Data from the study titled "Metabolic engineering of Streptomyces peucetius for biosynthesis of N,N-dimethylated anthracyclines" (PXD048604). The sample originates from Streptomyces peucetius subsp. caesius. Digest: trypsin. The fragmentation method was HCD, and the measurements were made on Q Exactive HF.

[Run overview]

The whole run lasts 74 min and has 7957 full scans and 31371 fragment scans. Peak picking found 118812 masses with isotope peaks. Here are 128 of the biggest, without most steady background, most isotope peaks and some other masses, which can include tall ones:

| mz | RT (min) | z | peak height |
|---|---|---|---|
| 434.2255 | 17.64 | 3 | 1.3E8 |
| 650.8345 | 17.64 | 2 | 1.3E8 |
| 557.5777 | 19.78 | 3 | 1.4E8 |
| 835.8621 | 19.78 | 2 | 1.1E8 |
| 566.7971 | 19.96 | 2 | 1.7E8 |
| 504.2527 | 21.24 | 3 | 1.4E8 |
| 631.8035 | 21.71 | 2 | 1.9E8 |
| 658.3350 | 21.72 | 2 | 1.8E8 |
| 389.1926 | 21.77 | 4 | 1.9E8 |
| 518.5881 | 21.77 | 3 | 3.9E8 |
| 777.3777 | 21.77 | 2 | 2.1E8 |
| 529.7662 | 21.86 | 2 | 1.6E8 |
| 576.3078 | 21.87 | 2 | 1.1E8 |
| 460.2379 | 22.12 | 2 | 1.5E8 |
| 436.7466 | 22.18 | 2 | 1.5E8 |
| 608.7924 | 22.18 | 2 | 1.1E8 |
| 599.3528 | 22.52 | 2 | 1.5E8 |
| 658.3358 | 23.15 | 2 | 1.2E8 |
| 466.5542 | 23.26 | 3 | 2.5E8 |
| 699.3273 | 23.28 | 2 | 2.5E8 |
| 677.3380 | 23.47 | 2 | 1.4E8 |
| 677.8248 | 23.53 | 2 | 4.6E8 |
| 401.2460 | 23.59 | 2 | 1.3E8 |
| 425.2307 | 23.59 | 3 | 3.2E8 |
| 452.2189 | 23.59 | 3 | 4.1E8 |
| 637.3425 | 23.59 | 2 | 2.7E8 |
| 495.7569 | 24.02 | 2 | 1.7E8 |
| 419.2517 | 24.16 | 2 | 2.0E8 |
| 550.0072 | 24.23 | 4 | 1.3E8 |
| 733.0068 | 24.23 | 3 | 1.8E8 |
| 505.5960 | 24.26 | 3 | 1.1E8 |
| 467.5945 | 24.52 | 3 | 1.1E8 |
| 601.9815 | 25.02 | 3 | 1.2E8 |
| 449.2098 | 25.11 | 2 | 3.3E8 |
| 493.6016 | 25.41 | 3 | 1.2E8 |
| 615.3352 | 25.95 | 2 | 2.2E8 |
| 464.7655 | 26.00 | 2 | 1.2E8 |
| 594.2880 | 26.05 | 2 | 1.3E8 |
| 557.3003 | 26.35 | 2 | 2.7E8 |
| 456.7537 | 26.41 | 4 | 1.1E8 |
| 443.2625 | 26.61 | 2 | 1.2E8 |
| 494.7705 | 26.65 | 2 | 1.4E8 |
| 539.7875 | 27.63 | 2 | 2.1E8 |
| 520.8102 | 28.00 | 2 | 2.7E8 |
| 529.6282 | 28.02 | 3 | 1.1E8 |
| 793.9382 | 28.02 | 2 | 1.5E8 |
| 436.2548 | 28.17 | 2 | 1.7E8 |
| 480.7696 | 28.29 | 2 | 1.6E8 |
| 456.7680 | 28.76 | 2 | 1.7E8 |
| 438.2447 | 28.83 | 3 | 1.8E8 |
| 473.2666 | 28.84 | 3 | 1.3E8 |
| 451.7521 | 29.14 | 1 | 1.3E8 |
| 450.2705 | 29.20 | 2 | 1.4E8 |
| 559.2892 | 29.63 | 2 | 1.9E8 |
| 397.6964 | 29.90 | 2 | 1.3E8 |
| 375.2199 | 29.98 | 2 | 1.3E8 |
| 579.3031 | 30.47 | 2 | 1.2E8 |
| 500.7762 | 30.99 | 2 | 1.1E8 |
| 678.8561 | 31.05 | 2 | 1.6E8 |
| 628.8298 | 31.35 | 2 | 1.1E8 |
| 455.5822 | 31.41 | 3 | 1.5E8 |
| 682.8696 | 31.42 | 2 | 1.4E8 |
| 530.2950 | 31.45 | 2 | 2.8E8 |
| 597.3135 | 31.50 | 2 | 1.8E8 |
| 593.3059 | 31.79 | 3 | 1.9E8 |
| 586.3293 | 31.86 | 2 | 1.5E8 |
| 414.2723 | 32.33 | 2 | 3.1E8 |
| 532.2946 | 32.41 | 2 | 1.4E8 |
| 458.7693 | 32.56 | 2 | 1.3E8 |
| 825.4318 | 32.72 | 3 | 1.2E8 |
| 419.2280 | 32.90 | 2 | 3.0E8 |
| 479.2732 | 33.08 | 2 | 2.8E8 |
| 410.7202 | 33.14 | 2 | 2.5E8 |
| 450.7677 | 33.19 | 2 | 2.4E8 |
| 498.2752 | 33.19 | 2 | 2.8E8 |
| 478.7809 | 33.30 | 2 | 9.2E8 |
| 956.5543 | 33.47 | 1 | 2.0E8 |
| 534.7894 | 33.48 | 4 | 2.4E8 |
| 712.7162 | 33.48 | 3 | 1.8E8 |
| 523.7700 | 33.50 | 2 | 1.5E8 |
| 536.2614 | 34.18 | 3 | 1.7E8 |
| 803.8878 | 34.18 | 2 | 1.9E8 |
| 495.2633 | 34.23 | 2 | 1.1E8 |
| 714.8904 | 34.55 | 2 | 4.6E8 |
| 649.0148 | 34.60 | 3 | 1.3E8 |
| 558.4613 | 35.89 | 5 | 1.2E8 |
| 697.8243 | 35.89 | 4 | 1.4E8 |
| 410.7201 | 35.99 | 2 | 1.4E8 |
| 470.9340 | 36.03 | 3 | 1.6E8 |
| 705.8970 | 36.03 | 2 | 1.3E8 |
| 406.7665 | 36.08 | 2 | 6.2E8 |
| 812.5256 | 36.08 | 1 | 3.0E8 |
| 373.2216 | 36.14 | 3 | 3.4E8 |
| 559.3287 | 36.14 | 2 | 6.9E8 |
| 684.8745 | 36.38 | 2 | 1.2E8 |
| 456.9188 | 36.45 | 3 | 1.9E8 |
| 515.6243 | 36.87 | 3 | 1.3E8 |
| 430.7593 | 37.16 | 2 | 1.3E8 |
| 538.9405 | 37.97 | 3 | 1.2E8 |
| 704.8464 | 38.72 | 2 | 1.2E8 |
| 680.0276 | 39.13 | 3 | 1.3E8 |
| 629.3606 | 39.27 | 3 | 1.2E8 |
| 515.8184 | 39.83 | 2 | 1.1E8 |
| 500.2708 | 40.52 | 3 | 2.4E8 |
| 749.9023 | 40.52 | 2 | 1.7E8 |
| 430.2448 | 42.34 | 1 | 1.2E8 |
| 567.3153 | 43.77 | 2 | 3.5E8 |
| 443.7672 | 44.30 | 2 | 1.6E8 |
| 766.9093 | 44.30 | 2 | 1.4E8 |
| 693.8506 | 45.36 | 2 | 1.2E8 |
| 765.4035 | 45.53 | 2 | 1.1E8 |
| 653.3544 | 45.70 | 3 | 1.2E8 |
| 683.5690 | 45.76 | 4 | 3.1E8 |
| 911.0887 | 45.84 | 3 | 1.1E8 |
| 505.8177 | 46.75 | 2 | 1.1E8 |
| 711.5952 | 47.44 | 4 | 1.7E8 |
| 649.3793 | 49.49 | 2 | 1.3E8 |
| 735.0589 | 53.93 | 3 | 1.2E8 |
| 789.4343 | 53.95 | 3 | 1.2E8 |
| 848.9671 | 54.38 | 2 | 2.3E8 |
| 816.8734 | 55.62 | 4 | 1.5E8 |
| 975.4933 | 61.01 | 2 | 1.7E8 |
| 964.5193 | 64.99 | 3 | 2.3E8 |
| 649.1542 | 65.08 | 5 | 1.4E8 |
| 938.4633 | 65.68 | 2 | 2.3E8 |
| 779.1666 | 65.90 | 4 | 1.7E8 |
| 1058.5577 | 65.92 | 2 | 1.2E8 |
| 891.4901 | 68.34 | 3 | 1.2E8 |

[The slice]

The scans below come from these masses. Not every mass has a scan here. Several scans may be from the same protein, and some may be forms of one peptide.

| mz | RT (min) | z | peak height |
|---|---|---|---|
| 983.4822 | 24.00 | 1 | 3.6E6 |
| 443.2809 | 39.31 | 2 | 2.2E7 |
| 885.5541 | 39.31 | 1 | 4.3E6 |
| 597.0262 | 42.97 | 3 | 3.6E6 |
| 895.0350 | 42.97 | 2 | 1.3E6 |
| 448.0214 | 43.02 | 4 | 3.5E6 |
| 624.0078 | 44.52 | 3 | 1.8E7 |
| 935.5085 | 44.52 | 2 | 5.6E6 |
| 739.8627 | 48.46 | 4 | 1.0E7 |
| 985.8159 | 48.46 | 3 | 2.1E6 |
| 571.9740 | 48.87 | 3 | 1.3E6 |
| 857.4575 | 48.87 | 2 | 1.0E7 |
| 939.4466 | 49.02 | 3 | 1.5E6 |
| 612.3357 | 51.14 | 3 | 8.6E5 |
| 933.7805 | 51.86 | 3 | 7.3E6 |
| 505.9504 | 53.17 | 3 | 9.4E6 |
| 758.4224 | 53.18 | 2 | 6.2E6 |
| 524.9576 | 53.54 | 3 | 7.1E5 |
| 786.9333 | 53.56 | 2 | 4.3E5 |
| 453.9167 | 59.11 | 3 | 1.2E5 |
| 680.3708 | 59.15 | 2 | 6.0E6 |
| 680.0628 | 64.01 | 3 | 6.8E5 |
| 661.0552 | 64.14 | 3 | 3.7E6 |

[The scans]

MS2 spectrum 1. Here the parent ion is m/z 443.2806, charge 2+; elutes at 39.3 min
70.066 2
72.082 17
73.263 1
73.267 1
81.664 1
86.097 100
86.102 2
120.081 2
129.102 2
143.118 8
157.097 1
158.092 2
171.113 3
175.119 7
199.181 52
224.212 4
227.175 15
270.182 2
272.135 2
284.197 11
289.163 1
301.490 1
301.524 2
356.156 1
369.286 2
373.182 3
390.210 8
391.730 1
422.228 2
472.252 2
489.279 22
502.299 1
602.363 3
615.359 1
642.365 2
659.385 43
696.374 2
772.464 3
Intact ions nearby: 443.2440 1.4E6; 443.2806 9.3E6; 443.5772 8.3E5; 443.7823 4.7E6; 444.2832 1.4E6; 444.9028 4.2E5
Assignments: 175.119 [y1], 289.163 [y2], 390.210 [y3], 489.279 [y4], 602.363 [y5], 659.385 [y6], 772.464 [y7], 227.175 [b2], 284.197 [b3], 158.092 [y1-17], 272.135 [y2-17], 373.182 [y3-17], 472.252 [y4-17], 199.181 [a2], 143.118 [int LG-28], 171.113 [int LG], 270.182 [int GIV], 72.082 [immonium V], 86.097 [immonium L/I]
Peptide call: LLGIVTNR (0.99)

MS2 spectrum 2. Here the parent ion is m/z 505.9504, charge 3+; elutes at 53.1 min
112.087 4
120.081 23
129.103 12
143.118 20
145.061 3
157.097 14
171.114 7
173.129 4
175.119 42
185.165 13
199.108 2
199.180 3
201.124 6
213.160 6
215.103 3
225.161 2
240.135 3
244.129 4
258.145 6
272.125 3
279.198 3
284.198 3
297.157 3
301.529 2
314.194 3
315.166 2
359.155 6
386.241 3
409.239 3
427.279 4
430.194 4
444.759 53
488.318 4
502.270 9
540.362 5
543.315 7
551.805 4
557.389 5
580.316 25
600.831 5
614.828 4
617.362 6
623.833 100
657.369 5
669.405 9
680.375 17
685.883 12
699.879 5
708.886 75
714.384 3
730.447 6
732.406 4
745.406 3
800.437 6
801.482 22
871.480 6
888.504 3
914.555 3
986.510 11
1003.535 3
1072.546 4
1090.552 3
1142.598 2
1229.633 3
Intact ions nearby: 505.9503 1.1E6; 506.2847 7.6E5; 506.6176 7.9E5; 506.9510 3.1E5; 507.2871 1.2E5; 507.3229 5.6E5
Assignments: 175.119 [y1], 557.389 [y4], 279.198 [y4^2], 409.239 [y6^2], 888.504 [y7], 444.759 [y7^2], 1003.535 [y8], 502.270 [y8^2], 551.805 [y9^2], 580.316 [y10^2], 623.833 [y11^2], 680.375 [y12^2], 708.886 [y13^2], 157.097 [b2], 314.194 [y2-17], 427.279 [y3-17], 540.362 [y4-17], 669.405 [y5-17], 871.480 [y7-17], 986.510 [y8-17], 1142.598 [y10-17], 1229.633 [y11-17], 614.828 [y11-18^2], 699.879 [y13-18^2], 129.103 [a2], 143.118 [int GI-28], 145.061 [int SG], 171.114 [int GI], 173.129 [int IS-28], 201.124 [int IS], 215.103 [int VD], 240.135 [int GIS-18], 244.129 [int SGV], 258.145 [int GIS], 272.125 [int GVD], 315.166 [int GISG], 359.155 [int SGVD], 112.087 [immonium R-17]
Peptide call: VGISGVDAMELLRR (0.99)

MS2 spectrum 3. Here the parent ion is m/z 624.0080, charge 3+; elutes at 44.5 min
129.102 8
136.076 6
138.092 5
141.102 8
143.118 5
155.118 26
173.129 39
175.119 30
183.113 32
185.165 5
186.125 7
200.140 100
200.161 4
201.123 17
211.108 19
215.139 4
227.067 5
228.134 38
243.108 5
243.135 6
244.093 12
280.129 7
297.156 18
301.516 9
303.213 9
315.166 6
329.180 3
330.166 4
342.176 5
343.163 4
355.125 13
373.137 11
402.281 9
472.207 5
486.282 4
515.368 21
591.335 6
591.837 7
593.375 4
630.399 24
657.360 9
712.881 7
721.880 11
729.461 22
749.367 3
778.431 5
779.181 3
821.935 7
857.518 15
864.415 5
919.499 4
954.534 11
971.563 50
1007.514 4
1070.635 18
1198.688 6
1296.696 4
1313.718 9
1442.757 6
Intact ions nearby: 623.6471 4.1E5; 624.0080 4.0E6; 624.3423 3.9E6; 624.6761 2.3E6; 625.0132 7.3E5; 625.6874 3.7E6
Assignments: 175.119 [y1], 303.213 [y2], 402.281 [y3], 515.368 [y4], 630.399 [y5], 729.461 [y6], 857.518 [y7], 971.563 [y8], 486.282 [y8^2], 1070.635 [y9], 1198.688 [y10], 1313.718 [y11], 657.360 [y11^2], 1442.757 [y12], 721.880 [y12^2], 778.431 [y13^2], 821.935 [y14^2], 228.134 [b2], 315.166 [b3], 954.534 [y8-17], 591.335 [y10-17^2], 1296.696 [y11-17], 712.881 [y12-18^2], 211.108 [b2-17], 297.156 [b3-18], 200.140 [a2], 173.129 [int LS-28], 183.113 [int LS-18], 201.123 [int LS], 215.139 [int IE-28], 243.108 [int NQ], 243.135 [int IE], 244.093 [int DQ], 330.166 [int SIE], 342.176 [int QVN], 343.163 [int DQV], 355.125 [int EDQ-18], 373.137 [int EDQ], 472.207 [int EDQV], 591.837 [y10-17^2 isotope]
Peptide call: NLSIEDQVNQVDLVKR (0.99)

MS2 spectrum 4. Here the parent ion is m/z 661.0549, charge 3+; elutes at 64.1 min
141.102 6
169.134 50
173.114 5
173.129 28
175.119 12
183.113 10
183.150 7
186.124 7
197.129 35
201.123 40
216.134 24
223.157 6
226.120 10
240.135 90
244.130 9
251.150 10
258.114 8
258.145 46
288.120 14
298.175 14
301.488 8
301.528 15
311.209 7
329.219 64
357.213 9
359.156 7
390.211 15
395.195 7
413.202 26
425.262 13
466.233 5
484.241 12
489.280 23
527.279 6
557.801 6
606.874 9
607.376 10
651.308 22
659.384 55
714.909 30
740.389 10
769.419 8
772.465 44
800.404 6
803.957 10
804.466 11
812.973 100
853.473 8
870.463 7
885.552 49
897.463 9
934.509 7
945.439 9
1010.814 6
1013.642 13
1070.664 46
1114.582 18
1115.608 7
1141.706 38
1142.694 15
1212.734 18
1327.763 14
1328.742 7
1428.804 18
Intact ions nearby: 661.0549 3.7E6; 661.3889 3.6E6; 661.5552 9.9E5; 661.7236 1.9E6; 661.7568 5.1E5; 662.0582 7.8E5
Against scan 1, the neutral mass is about 1095.60 Da heavier. The peaks in common include that scan's y1, y3, y4, y6 and y7.
Assignments: 175.119 [y1], 390.211 [y3], 489.280 [y4], 659.384 [y6], 772.465 [y7], 885.552 [y8], 1013.642 [y9], 1070.664 [y10], 1141.706 [y11], 1212.734 [y12], 606.874 [y12^2], 1327.763 [y13], 1428.804 [y14], 714.909 [y14^2], 812.973 [y16^2], 201.123 [b2], 258.145 [b3], 357.213 [b4], 769.419 [b8], 803.957 [y16-18^2], 804.466 [y16-17^2], 183.113 [b2-18], 240.135 [b3-18], 173.129 [a2], 329.219 [a4], 169.134 [int VP-28], 186.124 [int GK], 197.129 [int VP], 226.120 [int SGV-18], 244.130 [int SGV], 288.120 [int TDA], 298.175 [int PVT], 359.156 [int TDAA], 413.202 [int PVTD], 484.241 [int PVTDA], 607.376 [y12^2 isotope]
Peptide call: ISGVPVTDAAGKLLGIVTNR (0.99)

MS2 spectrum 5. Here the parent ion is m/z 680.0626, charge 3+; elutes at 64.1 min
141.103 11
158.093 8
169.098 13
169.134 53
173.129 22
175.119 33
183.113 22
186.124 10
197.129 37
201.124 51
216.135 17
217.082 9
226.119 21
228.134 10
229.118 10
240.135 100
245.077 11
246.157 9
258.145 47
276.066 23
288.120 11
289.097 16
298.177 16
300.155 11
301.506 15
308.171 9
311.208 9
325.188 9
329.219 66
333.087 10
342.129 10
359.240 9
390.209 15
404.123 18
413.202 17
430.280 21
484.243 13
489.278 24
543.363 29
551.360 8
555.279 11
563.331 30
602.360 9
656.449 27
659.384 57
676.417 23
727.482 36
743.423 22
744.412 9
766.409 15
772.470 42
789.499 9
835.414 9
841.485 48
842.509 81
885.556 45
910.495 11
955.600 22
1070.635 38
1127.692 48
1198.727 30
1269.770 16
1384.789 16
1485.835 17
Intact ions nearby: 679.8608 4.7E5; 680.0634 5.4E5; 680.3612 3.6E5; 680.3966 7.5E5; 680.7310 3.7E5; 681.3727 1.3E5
Against scan 4, this peptide measures about 57.02 Da heavier. Recurring here: scan 4's b2, b3, y1, y3, y4, y6, y7 and y8. Moved by the same mass: scan 4's y10 to 1127.692, y11 to 1198.727, y12 to 1269.770, y13 to 1384.789, y14 to 1485.835.
Assignments: 175.119 [y1], 390.209 [y3], 489.278 [y4], 602.360 [y5], 659.384 [y6], 772.470 [y7], 885.556 [y8], 1127.692 [y10], 1198.727 [y11], 1269.770 [y12], 1384.789 [y13], 1485.835 [y14], 743.423 [y14^2], 841.485 [y16^2], 201.124 [b2], 258.145 [b3], 158.093 [y1-17], 183.113 [b2-18], 240.135 [b3-18], 173.129 [a2], 169.134 [int VP-28], 197.129 [int VP], 217.082 [int TD], 288.120 [int TDA], 298.177 [int PVT], 413.202 [int PVTD], 484.243 [int PVTDA], 555.279 [int PVTDAA]
Peptide call: ISGVPVTDAAGK[Carbamidomethyl]LLGIVTNR (0.75)

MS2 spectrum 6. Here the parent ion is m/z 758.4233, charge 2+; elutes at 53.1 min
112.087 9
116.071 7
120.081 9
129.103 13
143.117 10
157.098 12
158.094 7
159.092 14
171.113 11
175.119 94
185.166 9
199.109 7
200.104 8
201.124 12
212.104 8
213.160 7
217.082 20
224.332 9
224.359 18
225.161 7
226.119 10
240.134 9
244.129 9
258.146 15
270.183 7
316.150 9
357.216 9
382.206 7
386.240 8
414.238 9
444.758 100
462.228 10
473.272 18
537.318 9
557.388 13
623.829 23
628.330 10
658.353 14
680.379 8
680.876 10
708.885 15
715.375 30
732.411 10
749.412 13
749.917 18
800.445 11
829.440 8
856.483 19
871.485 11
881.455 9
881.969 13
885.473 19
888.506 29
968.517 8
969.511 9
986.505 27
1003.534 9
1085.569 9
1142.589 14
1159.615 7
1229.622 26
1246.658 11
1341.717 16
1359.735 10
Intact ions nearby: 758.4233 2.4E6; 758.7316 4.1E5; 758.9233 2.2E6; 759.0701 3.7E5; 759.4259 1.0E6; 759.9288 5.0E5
The same neutral mass as scan 2, in a different charge state and at about the same time. Shared peaks include that scan's y1, y4, y7, y7^2, y8, y11^2, y12^2 and y13^2.
Assignments: 175.119 [y1], 557.388 [y4], 888.506 [y7], 444.758 [y7^2], 1003.534 [y8], 1159.615 [y10], 1246.658 [y11], 623.829 [y11^2], 1359.735 [y12], 680.379 [y12^2], 708.885 [y13^2], 157.098 [b2], 270.183 [b3], 357.216 [b4], 414.238 [b5], 628.330 [b7], 1341.717 [b13], 158.094 [y1-17], 800.445 [y6-17], 871.485 [y7-17], 986.505 [y8-17], 1085.569 [y9-17], 1142.589 [y10-17], 1229.622 [y11-17], 129.103 [a2], 386.240 [a5], 749.412 [parent-18^2], 749.917 [parent-17^2], 143.117 [int GI-28], 171.113 [int GI], 201.124 [int IS], 226.119 [int SGV-18], 240.134 [int GIS-18], 244.129 [int SGV], 258.146 [int GIS], 112.087 [immonium R-17], 680.876 [y12^2 isotope]
Peptide call: VGISGVDAMELLRR (0.99)

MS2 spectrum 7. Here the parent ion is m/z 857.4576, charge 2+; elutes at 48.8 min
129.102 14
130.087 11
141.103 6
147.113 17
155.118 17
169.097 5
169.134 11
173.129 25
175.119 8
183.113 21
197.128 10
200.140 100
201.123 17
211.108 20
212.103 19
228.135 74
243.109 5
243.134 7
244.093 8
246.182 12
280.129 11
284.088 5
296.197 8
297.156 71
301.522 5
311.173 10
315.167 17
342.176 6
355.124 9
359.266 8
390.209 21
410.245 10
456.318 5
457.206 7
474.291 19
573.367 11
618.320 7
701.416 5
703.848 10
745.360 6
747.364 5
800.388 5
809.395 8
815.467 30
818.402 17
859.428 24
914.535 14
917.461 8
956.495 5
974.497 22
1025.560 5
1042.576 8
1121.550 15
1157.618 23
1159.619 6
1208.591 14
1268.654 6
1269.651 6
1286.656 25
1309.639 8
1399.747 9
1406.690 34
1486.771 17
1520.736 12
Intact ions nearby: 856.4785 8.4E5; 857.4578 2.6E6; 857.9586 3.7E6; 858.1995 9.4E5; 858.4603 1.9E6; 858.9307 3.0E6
Relative to scan 3, the neutral mass is about 156.10 Da lighter. Recurring here: that scan's b2 and b3. Shifted by that mass: scan 3's y2 to 147.113 (y1 here), y3 to 246.182 (y2 here), y4 to 359.266 (y3 here), y5 to 474.291 (y4 here), y6 to 573.367 (y5 here).
Assignments: 147.113 [y1], 246.182 [y2], 359.266 [y3], 474.291 [y4], 573.367 [y5], 701.416 [y6], 815.467 [y7], 914.535 [y8], 1042.576 [y9], 1157.618 [y10], 1286.656 [y11], 1399.747 [y12], 1486.771 [y13], 228.135 [b2], 315.167 [b3], 800.388 [b7], 129.102 [y1-18], 130.087 [y1-17], 1025.560 [y9-17], 1268.654 [y11-18], 1269.651 [y11-17], 211.108 [b2-17], 297.156 [b3-18], 410.245 [b4-18], 200.140 [a2], 173.129 [int LS-28], 183.113 [int LS-18], 201.123 [int LS], 243.109 [int NQ], 243.134 [int IE], 244.093 [int DQ], 342.176 [int QVN], 457.206 [int DQVN]
Peptide call: NLSIEDQVNQVDLVK (0.99)

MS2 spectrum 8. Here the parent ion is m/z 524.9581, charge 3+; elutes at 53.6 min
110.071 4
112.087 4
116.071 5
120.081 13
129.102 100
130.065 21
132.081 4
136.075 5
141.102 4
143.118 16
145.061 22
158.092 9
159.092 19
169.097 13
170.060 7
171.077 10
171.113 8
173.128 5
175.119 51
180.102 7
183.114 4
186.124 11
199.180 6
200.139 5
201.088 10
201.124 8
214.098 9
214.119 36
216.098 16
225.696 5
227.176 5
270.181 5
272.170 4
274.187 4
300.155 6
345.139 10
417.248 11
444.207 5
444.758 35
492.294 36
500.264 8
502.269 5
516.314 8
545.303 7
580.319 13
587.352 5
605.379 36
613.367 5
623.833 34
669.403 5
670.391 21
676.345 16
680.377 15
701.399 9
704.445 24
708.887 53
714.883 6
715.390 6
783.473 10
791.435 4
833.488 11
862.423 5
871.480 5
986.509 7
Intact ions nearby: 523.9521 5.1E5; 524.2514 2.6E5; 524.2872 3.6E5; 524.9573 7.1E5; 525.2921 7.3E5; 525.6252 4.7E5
Compared with scan 6, the neutral mass is about 57.02 Da heavier. Shared peaks include scan 6's y1, y7^2, y11^2, y12^2 and y13^2. Moved by the same mass: that scan's b2 to 214.119.
Assignments: 175.119 [y1], 444.758 [y7^2], 502.269 [y8^2], 580.319 [y10^2], 623.833 [y11^2], 680.377 [y12^2], 708.887 [y13^2], 214.119 [b2], 158.092 [y1-17], 669.403 [y5-17], 871.480 [y7-17], 986.509 [y8-17], 129.102 [a1], 186.124 [a2], 143.118 [int GI-28], 145.061 [int SG], 171.113 [int GI], 173.128 [int IS-28], 183.114 [int IS-18], 199.180 [int LL-28], 201.124 [int IS], 227.176 [int LL], 112.087 [immonium R-17]
Peptide call: [Carbamidomethyl]-VGISGVDAMELLRR (0.85)

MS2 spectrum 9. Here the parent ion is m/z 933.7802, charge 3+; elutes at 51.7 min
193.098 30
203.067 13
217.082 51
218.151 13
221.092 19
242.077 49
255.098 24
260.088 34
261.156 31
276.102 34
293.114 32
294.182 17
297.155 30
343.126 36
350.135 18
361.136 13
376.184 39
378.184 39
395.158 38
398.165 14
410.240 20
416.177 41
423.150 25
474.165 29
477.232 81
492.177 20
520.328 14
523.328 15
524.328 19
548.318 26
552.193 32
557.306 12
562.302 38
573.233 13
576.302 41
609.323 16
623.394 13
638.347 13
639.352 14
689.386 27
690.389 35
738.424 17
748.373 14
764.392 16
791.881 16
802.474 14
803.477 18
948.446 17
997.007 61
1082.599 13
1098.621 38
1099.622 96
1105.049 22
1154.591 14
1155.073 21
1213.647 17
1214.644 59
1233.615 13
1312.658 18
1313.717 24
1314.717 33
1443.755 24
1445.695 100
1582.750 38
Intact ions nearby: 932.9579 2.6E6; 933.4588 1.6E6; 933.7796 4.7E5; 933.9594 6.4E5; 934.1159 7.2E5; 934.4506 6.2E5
Assignments: 218.151 [y2], 378.184 [y3], 562.302 [y5], 748.373 [y7], 948.446 [y9], 1233.615 [y12], 1445.695 [y14], 1582.750 [y15], 791.881 [y15^2], 997.007 [y19^2], 1105.049 [y21^2], 217.082 [b2], 361.136 [b4], 492.177 [b5], 343.126 [b4-18], 474.165 [b5-18], 573.233 [b6-18], 276.102 [int SGM], 548.318 [int PITVH]
Peptide call: SESGMVTDPITVHPDATLAEADALC[Carbamidomethyl]AK (0.50); or SESGMVTDPITVHPDATLAEADAIC[Carbamidomethyl]AK (0.50)
The I/L forms fit the peaks equally well.

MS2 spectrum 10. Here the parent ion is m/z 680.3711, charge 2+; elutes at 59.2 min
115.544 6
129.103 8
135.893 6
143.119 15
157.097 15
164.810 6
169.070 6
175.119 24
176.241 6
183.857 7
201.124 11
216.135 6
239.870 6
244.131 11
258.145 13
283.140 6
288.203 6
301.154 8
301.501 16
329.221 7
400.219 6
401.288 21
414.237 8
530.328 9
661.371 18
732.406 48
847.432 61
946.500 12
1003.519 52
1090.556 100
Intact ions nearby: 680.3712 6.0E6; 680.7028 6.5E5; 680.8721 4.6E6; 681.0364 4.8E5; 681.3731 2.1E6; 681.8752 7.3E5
Against scan 2, this peptide measures about 156.10 Da lighter. The peaks in common include scan 2's b2 and y1. Shifted by that mass: that scan's y4 to 401.288 (y3 here), y7 to 732.406 (y6 here), y8 to 847.432 (y7 here).
Assignments: 175.119 [y1], 288.203 [y2], 401.288 [y3], 530.328 [y4], 661.371 [y5], 732.406 [y6], 847.432 [y7], 946.500 [y8], 1003.519 [y9], 1090.556 [y10], 157.097 [b2], 414.237 [b5], 129.103 [a2], 201.124 [int IS], 244.131 [int SGV], 258.145 [int GIS]
Peptide call: VGISGVDAMELLR (0.99)

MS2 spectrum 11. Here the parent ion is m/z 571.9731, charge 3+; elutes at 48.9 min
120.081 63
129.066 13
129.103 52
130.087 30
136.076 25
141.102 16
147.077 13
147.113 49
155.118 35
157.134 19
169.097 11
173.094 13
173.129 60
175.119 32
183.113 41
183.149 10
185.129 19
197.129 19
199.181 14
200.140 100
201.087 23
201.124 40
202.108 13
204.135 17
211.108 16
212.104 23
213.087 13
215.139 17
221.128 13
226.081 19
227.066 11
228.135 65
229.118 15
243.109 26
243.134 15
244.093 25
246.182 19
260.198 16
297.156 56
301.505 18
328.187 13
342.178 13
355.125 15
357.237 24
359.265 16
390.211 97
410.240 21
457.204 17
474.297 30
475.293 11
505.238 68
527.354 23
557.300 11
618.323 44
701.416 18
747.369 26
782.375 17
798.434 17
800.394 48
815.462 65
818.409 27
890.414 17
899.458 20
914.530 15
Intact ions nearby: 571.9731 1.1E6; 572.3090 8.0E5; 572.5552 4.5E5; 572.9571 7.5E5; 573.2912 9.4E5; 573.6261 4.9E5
The same neutral mass as scan 7, at another charge and at about the same time. The peaks in common include scan 7's b7, y1, y2, y3, y4, y6, y7 and y8.
Assignments: 147.113 [y1], 246.182 [y2], 359.265 [y3], 474.297 [y4], 701.416 [y6], 815.462 [y7], 914.530 [y8], 228.135 [b2], 557.300 [b5], 800.394 [b7], 899.458 [b8], 129.103 [y1-18], 130.087 [y1-17], 798.434 [y7-17], 211.108 [b2-17], 297.156 [b3-18], 410.240 [b4-18], 782.375 [b7-18], 200.140 [a2], 328.187 [int VDL], 342.178 [int QVN], 457.204 [int DQVN]
Peptide call: NLSIEDQVNQVDLVK (0.99)

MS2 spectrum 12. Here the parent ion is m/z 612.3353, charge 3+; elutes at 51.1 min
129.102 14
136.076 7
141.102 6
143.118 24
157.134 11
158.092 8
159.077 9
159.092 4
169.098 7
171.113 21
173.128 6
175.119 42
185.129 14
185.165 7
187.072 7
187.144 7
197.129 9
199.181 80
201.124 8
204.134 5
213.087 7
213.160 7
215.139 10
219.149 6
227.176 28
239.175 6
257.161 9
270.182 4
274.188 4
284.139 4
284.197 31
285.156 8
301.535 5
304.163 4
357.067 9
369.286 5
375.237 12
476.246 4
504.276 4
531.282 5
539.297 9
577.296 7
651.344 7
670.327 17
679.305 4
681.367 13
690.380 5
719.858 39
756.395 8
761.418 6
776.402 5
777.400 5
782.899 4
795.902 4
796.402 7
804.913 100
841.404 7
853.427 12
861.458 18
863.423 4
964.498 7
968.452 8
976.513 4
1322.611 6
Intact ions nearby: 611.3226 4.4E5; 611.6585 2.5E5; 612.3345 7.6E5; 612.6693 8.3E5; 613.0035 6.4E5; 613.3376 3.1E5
Against scan 1, the neutral mass is about 949.44 Da heavier. The peaks in common include scan 1's b2, b3 and y1.
Assignments: 175.119 [y1], 274.188 [y2], 375.237 [y3], 504.276 [y4], 651.344 [y5], 853.427 [y7], 968.452 [y8], 670.327 [y11^2], 719.858 [y12^2], 776.402 [y13^2], 804.913 [y14^2], 861.458 [y15^2], 227.176 [b2], 284.197 [b3], 158.092 [y1-17], 257.161 [y2-17], 1322.611 [y11-17], 795.902 [y14-18^2], 796.402 [y14-17^2], 199.181 [a2], 143.118 [int LG-28], 171.113 [int LG], 173.128 [int VT-28], 185.165 [int IV-28], 201.124 [int VT], 213.160 [int IV], 270.182 [int GIV]
Peptide call: LLGIVTNRDMAFETVR (0.99)

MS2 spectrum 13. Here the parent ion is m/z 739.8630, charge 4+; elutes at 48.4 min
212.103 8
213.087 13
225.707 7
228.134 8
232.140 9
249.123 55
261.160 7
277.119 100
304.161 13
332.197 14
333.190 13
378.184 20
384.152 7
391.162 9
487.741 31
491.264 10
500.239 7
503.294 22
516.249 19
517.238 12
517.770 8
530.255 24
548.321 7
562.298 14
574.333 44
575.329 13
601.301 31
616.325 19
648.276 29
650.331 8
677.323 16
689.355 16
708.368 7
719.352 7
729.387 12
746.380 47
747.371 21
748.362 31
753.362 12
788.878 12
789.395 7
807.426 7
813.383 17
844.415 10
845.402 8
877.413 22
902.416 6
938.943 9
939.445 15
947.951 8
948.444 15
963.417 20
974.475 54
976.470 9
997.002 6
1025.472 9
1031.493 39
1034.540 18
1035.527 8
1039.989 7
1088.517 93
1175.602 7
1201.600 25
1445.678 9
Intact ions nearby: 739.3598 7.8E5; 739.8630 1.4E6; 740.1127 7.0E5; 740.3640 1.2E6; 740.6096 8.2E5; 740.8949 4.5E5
Assignments: 378.184 [y3], 491.264 [y4], 562.298 [y5], 677.323 [y6], 748.362 [y7], 877.413 [y8], 948.444 [y9], 1445.678 [y14], 997.002 [y19^2], 517.238 [b5], 648.276 [b6], 963.417 [b9], 947.951 [b18^2], 938.943 [b18-18^2], 939.445 [b18-17^2], 1031.493 [b20-17^2], 548.321 [int PITVH]
Peptide call: RSESGMVTDPITVHPDATLAEADALC[Carbamidomethyl]AK as its M+1 isotope (0.65); or RSESGMVTDPITVHPDATLAEADAIC[Carbamidomethyl]AK as its M+1 isotope (0.25)
The I/L forms fit the peaks equally well.

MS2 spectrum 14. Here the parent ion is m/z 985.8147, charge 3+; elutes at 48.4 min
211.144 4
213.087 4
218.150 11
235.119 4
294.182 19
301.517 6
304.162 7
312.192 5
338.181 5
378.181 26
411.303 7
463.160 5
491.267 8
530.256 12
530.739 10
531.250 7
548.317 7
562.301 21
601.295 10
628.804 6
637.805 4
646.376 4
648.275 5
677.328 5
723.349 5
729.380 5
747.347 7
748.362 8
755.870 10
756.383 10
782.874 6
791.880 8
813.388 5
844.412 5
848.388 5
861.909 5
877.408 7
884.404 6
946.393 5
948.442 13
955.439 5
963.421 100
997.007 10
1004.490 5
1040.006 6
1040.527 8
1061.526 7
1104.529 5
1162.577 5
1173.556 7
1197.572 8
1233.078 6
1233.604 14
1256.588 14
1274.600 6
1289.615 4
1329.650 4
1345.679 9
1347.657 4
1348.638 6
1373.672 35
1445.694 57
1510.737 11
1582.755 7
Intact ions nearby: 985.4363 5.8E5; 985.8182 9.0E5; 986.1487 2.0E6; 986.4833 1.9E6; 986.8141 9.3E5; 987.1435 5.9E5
Assignments: 218.150 [y2], 378.181 [y3], 491.267 [y4], 562.301 [y5], 677.328 [y6], 748.362 [y7], 877.408 [y8], 948.442 [y9], 1061.526 [y10], 1162.577 [y11], 1233.604 [y12], 1348.638 [y13], 1445.694 [y14], 723.349 [y14^2], 1582.755 [y15], 791.880 [y15^2], 997.007 [y19^2], 648.275 [b6], 747.347 [b7], 848.388 [b8], 963.421 [b9], 530.739 [b10^2], 1173.556 [b11], 1274.600 [b12], 637.805 [b12^2], 1373.672 [b13], 1510.737 [b14], 755.870 [b14^2], 861.909 [b16^2], 1004.490 [b19^2], 1040.006 [b20^2], 1104.529 [b21^2], 1197.572 [b23^2], 1233.078 [b24^2], 1289.615 [b25^2], 782.874 [y15-18^2], 946.393 [b9-17], 1256.588 [b12-18], 628.804 [b12-18^2], 1345.679 [a13], 211.144 [int PI], 213.087 [int DP], 235.119 [int HP], 294.182 [int PIT-18], 312.192 [int PIT], 338.181 [int TVH], 548.317 [int PITVH]
Peptide call: RSESGMVTDPITVHPDATLAEADALC[Carbamidomethyl]AK (0.50); or RSESGMVTDPITVHPDATLAEADAIC[Carbamidomethyl]AK (0.50)
The I/L forms fit the peaks equally well.

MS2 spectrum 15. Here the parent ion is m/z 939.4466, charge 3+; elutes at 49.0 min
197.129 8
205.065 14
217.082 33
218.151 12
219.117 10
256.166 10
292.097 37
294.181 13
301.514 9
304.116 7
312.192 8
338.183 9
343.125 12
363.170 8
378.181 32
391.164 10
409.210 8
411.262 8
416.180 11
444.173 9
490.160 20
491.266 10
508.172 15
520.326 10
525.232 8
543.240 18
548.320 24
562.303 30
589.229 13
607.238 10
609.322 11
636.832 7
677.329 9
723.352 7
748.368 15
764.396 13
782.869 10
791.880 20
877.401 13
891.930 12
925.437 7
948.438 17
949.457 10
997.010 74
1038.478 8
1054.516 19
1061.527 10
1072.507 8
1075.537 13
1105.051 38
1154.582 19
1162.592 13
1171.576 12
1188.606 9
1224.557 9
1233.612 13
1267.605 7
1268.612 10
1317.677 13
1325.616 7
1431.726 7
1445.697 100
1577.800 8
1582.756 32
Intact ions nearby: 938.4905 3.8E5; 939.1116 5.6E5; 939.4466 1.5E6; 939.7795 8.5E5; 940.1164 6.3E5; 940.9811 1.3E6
Assignments: 218.151 [y2], 378.181 [y3], 491.266 [y4], 562.303 [y5], 677.329 [y6], 748.368 [y7], 877.401 [y8], 948.438 [y9], 1061.527 [y10], 1162.592 [y11], 1233.612 [y12], 1445.697 [y14], 723.352 [y14^2], 1582.756 [y15], 791.880 [y15^2], 891.930 [y17^2], 997.010 [y19^2], 1054.516 [y20^2], 1105.051 [y21^2], 1154.582 [y22^2], 217.082 [b2], 304.116 [b3], 508.172 [b5], 607.238 [b6], 782.869 [y15-18^2], 343.125 [b4-18], 444.173 [b5-64], 490.160 [b5-18], 543.240 [b6-64], 589.229 [b6-18], 925.437 [b18-18^2], 205.065 [int GM[Oxidation]], 292.097 [int SGM[Oxidation]], 294.181 [int PIT-18], 312.192 [int PIT], 338.183 [int TVH], 391.164 [int SGM[Oxidation]V], 411.262 [int PITV], 548.320 [int PITVH]
Peptide call: SESGM[Oxidation]VTDPITVHPDATLAEADALC[Carbamidomethyl]AK as its M+1 isotope (0.70); or SESGM[Oxidation]VTDPITVHPDATLAEADAIC[Carbamidomethyl]AK as its M+1 isotope (0.30)
The I/L forms fit the peaks equally well.

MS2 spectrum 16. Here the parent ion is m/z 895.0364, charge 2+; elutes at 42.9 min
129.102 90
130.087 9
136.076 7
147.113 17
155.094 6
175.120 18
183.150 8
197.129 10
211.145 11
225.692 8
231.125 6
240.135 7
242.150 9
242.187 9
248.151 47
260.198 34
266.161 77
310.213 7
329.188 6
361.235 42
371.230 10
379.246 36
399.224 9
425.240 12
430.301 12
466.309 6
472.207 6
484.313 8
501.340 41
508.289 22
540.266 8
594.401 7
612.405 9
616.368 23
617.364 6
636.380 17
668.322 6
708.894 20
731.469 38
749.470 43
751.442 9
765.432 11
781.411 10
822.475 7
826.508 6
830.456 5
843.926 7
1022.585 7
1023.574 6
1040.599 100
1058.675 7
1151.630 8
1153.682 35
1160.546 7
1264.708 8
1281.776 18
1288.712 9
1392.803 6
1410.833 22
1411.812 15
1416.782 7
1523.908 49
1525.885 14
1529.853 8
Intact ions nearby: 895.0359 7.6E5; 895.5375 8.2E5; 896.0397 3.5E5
Assignments: 147.113 [y1], 260.198 [y2], 430.301 [y4], 501.340 [y5], 616.368 [y6], 830.456 [y8], 1040.599 [y10], 1153.682 [y11], 1281.776 [y12], 1410.833 [y13], 1523.908 [y14], 826.508 [y15^2], 266.161 [b2], 379.246 [b3], 508.289 [b4], 636.380 [b5], 749.470 [b6], 1058.675 [b9], 1288.712 [b11], 1416.782 [b13], 708.894 [b13^2], 1529.853 [b14], 765.432 [b14^2], 129.102 [y1-18], 130.087 [y1-17], 242.187 [y2-18], 484.313 [y5-17], 1022.585 [y10-18], 1023.574 [y10-17], 1392.803 [y13-18], 248.151 [b2-18], 361.235 [b3-18], 183.150 [int LP-28], 211.145 [int LP], 242.150 [int AGI], 310.213 [int PLV], 371.230 [int KIE], 425.240 [int PLVD], 540.266 [int PLVDD]
Peptide call: HKIEKLPLVDDAGILK (0.99)

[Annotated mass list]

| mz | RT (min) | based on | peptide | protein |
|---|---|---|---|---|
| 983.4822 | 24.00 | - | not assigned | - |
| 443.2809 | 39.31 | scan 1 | LLGIVTNR | guaB |
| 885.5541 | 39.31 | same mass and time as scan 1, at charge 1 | LLGIVTNR | guaB |
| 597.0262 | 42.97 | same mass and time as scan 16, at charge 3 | HKIEKLPLVDDAGILK | guaB |
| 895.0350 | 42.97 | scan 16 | HKIEKLPLVDDAGILK | guaB |
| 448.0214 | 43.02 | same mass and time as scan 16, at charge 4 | HKIEKLPLVDDAGILK | guaB |
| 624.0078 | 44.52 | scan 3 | NLSIEDQVNQVDLVKR | guaB |
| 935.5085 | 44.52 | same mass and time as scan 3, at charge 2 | NLSIEDQVNQVDLVKR | guaB |
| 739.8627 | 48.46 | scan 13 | RSESGMVTDPITVHPDATLAEADALC[Carbamidomethyl]AK as its M+1 isotope (I or L uncertain) | guaB |
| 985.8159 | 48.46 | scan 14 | RSESGMVTDPITVHPDATLAEADALC[Carbamidomethyl]AK (I or L uncertain) | guaB |
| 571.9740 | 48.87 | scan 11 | NLSIEDQVNQVDLVK | guaB |
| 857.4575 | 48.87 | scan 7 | NLSIEDQVNQVDLVK | guaB |
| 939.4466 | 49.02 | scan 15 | SESGM[Oxidation]VTDPITVHPDATLAEADALC[Carbamidomethyl]AK as its M+1 isotope (I or L uncertain) | guaB |
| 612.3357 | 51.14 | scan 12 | LLGIVTNRDMAFETVR | guaB |
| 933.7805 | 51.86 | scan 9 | SESGMVTDPITVHPDATLAEADALC[Carbamidomethyl]AK (I or L uncertain) | guaB |
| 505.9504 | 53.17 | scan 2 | VGISGVDAMELLRR | guaB |
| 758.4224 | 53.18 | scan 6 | VGISGVDAMELLRR | guaB |
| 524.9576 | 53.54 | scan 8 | [Carbamidomethyl]-VGISGVDAMELLRR | guaB |
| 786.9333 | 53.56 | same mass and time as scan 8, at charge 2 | [Carbamidomethyl]-VGISGVDAMELLRR | guaB |
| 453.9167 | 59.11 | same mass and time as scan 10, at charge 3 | VGISGVDAMELLR | guaB |
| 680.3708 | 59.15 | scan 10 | VGISGVDAMELLR | guaB |
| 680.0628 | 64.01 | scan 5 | ISGVPVTDAAGK[Carbamidomethyl]LLGIVTNR (uncertain) | guaB, if the peptide is right |
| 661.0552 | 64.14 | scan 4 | ISGVPVTDAAGKLLGIVTNR | guaB |

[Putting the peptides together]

- Scans 1, 2, 3, 4, 6, 7, 8, 9, 10, 11, 12, 13, 14, 15 and 16: 10 peptides of Inosine-5'-monophosphate dehydrogenase (guaB, A0ABY6IA49). These scans cover residues 80-122, 125-152 and 170-199 of its 499 residues. Scan 5 may belong here too.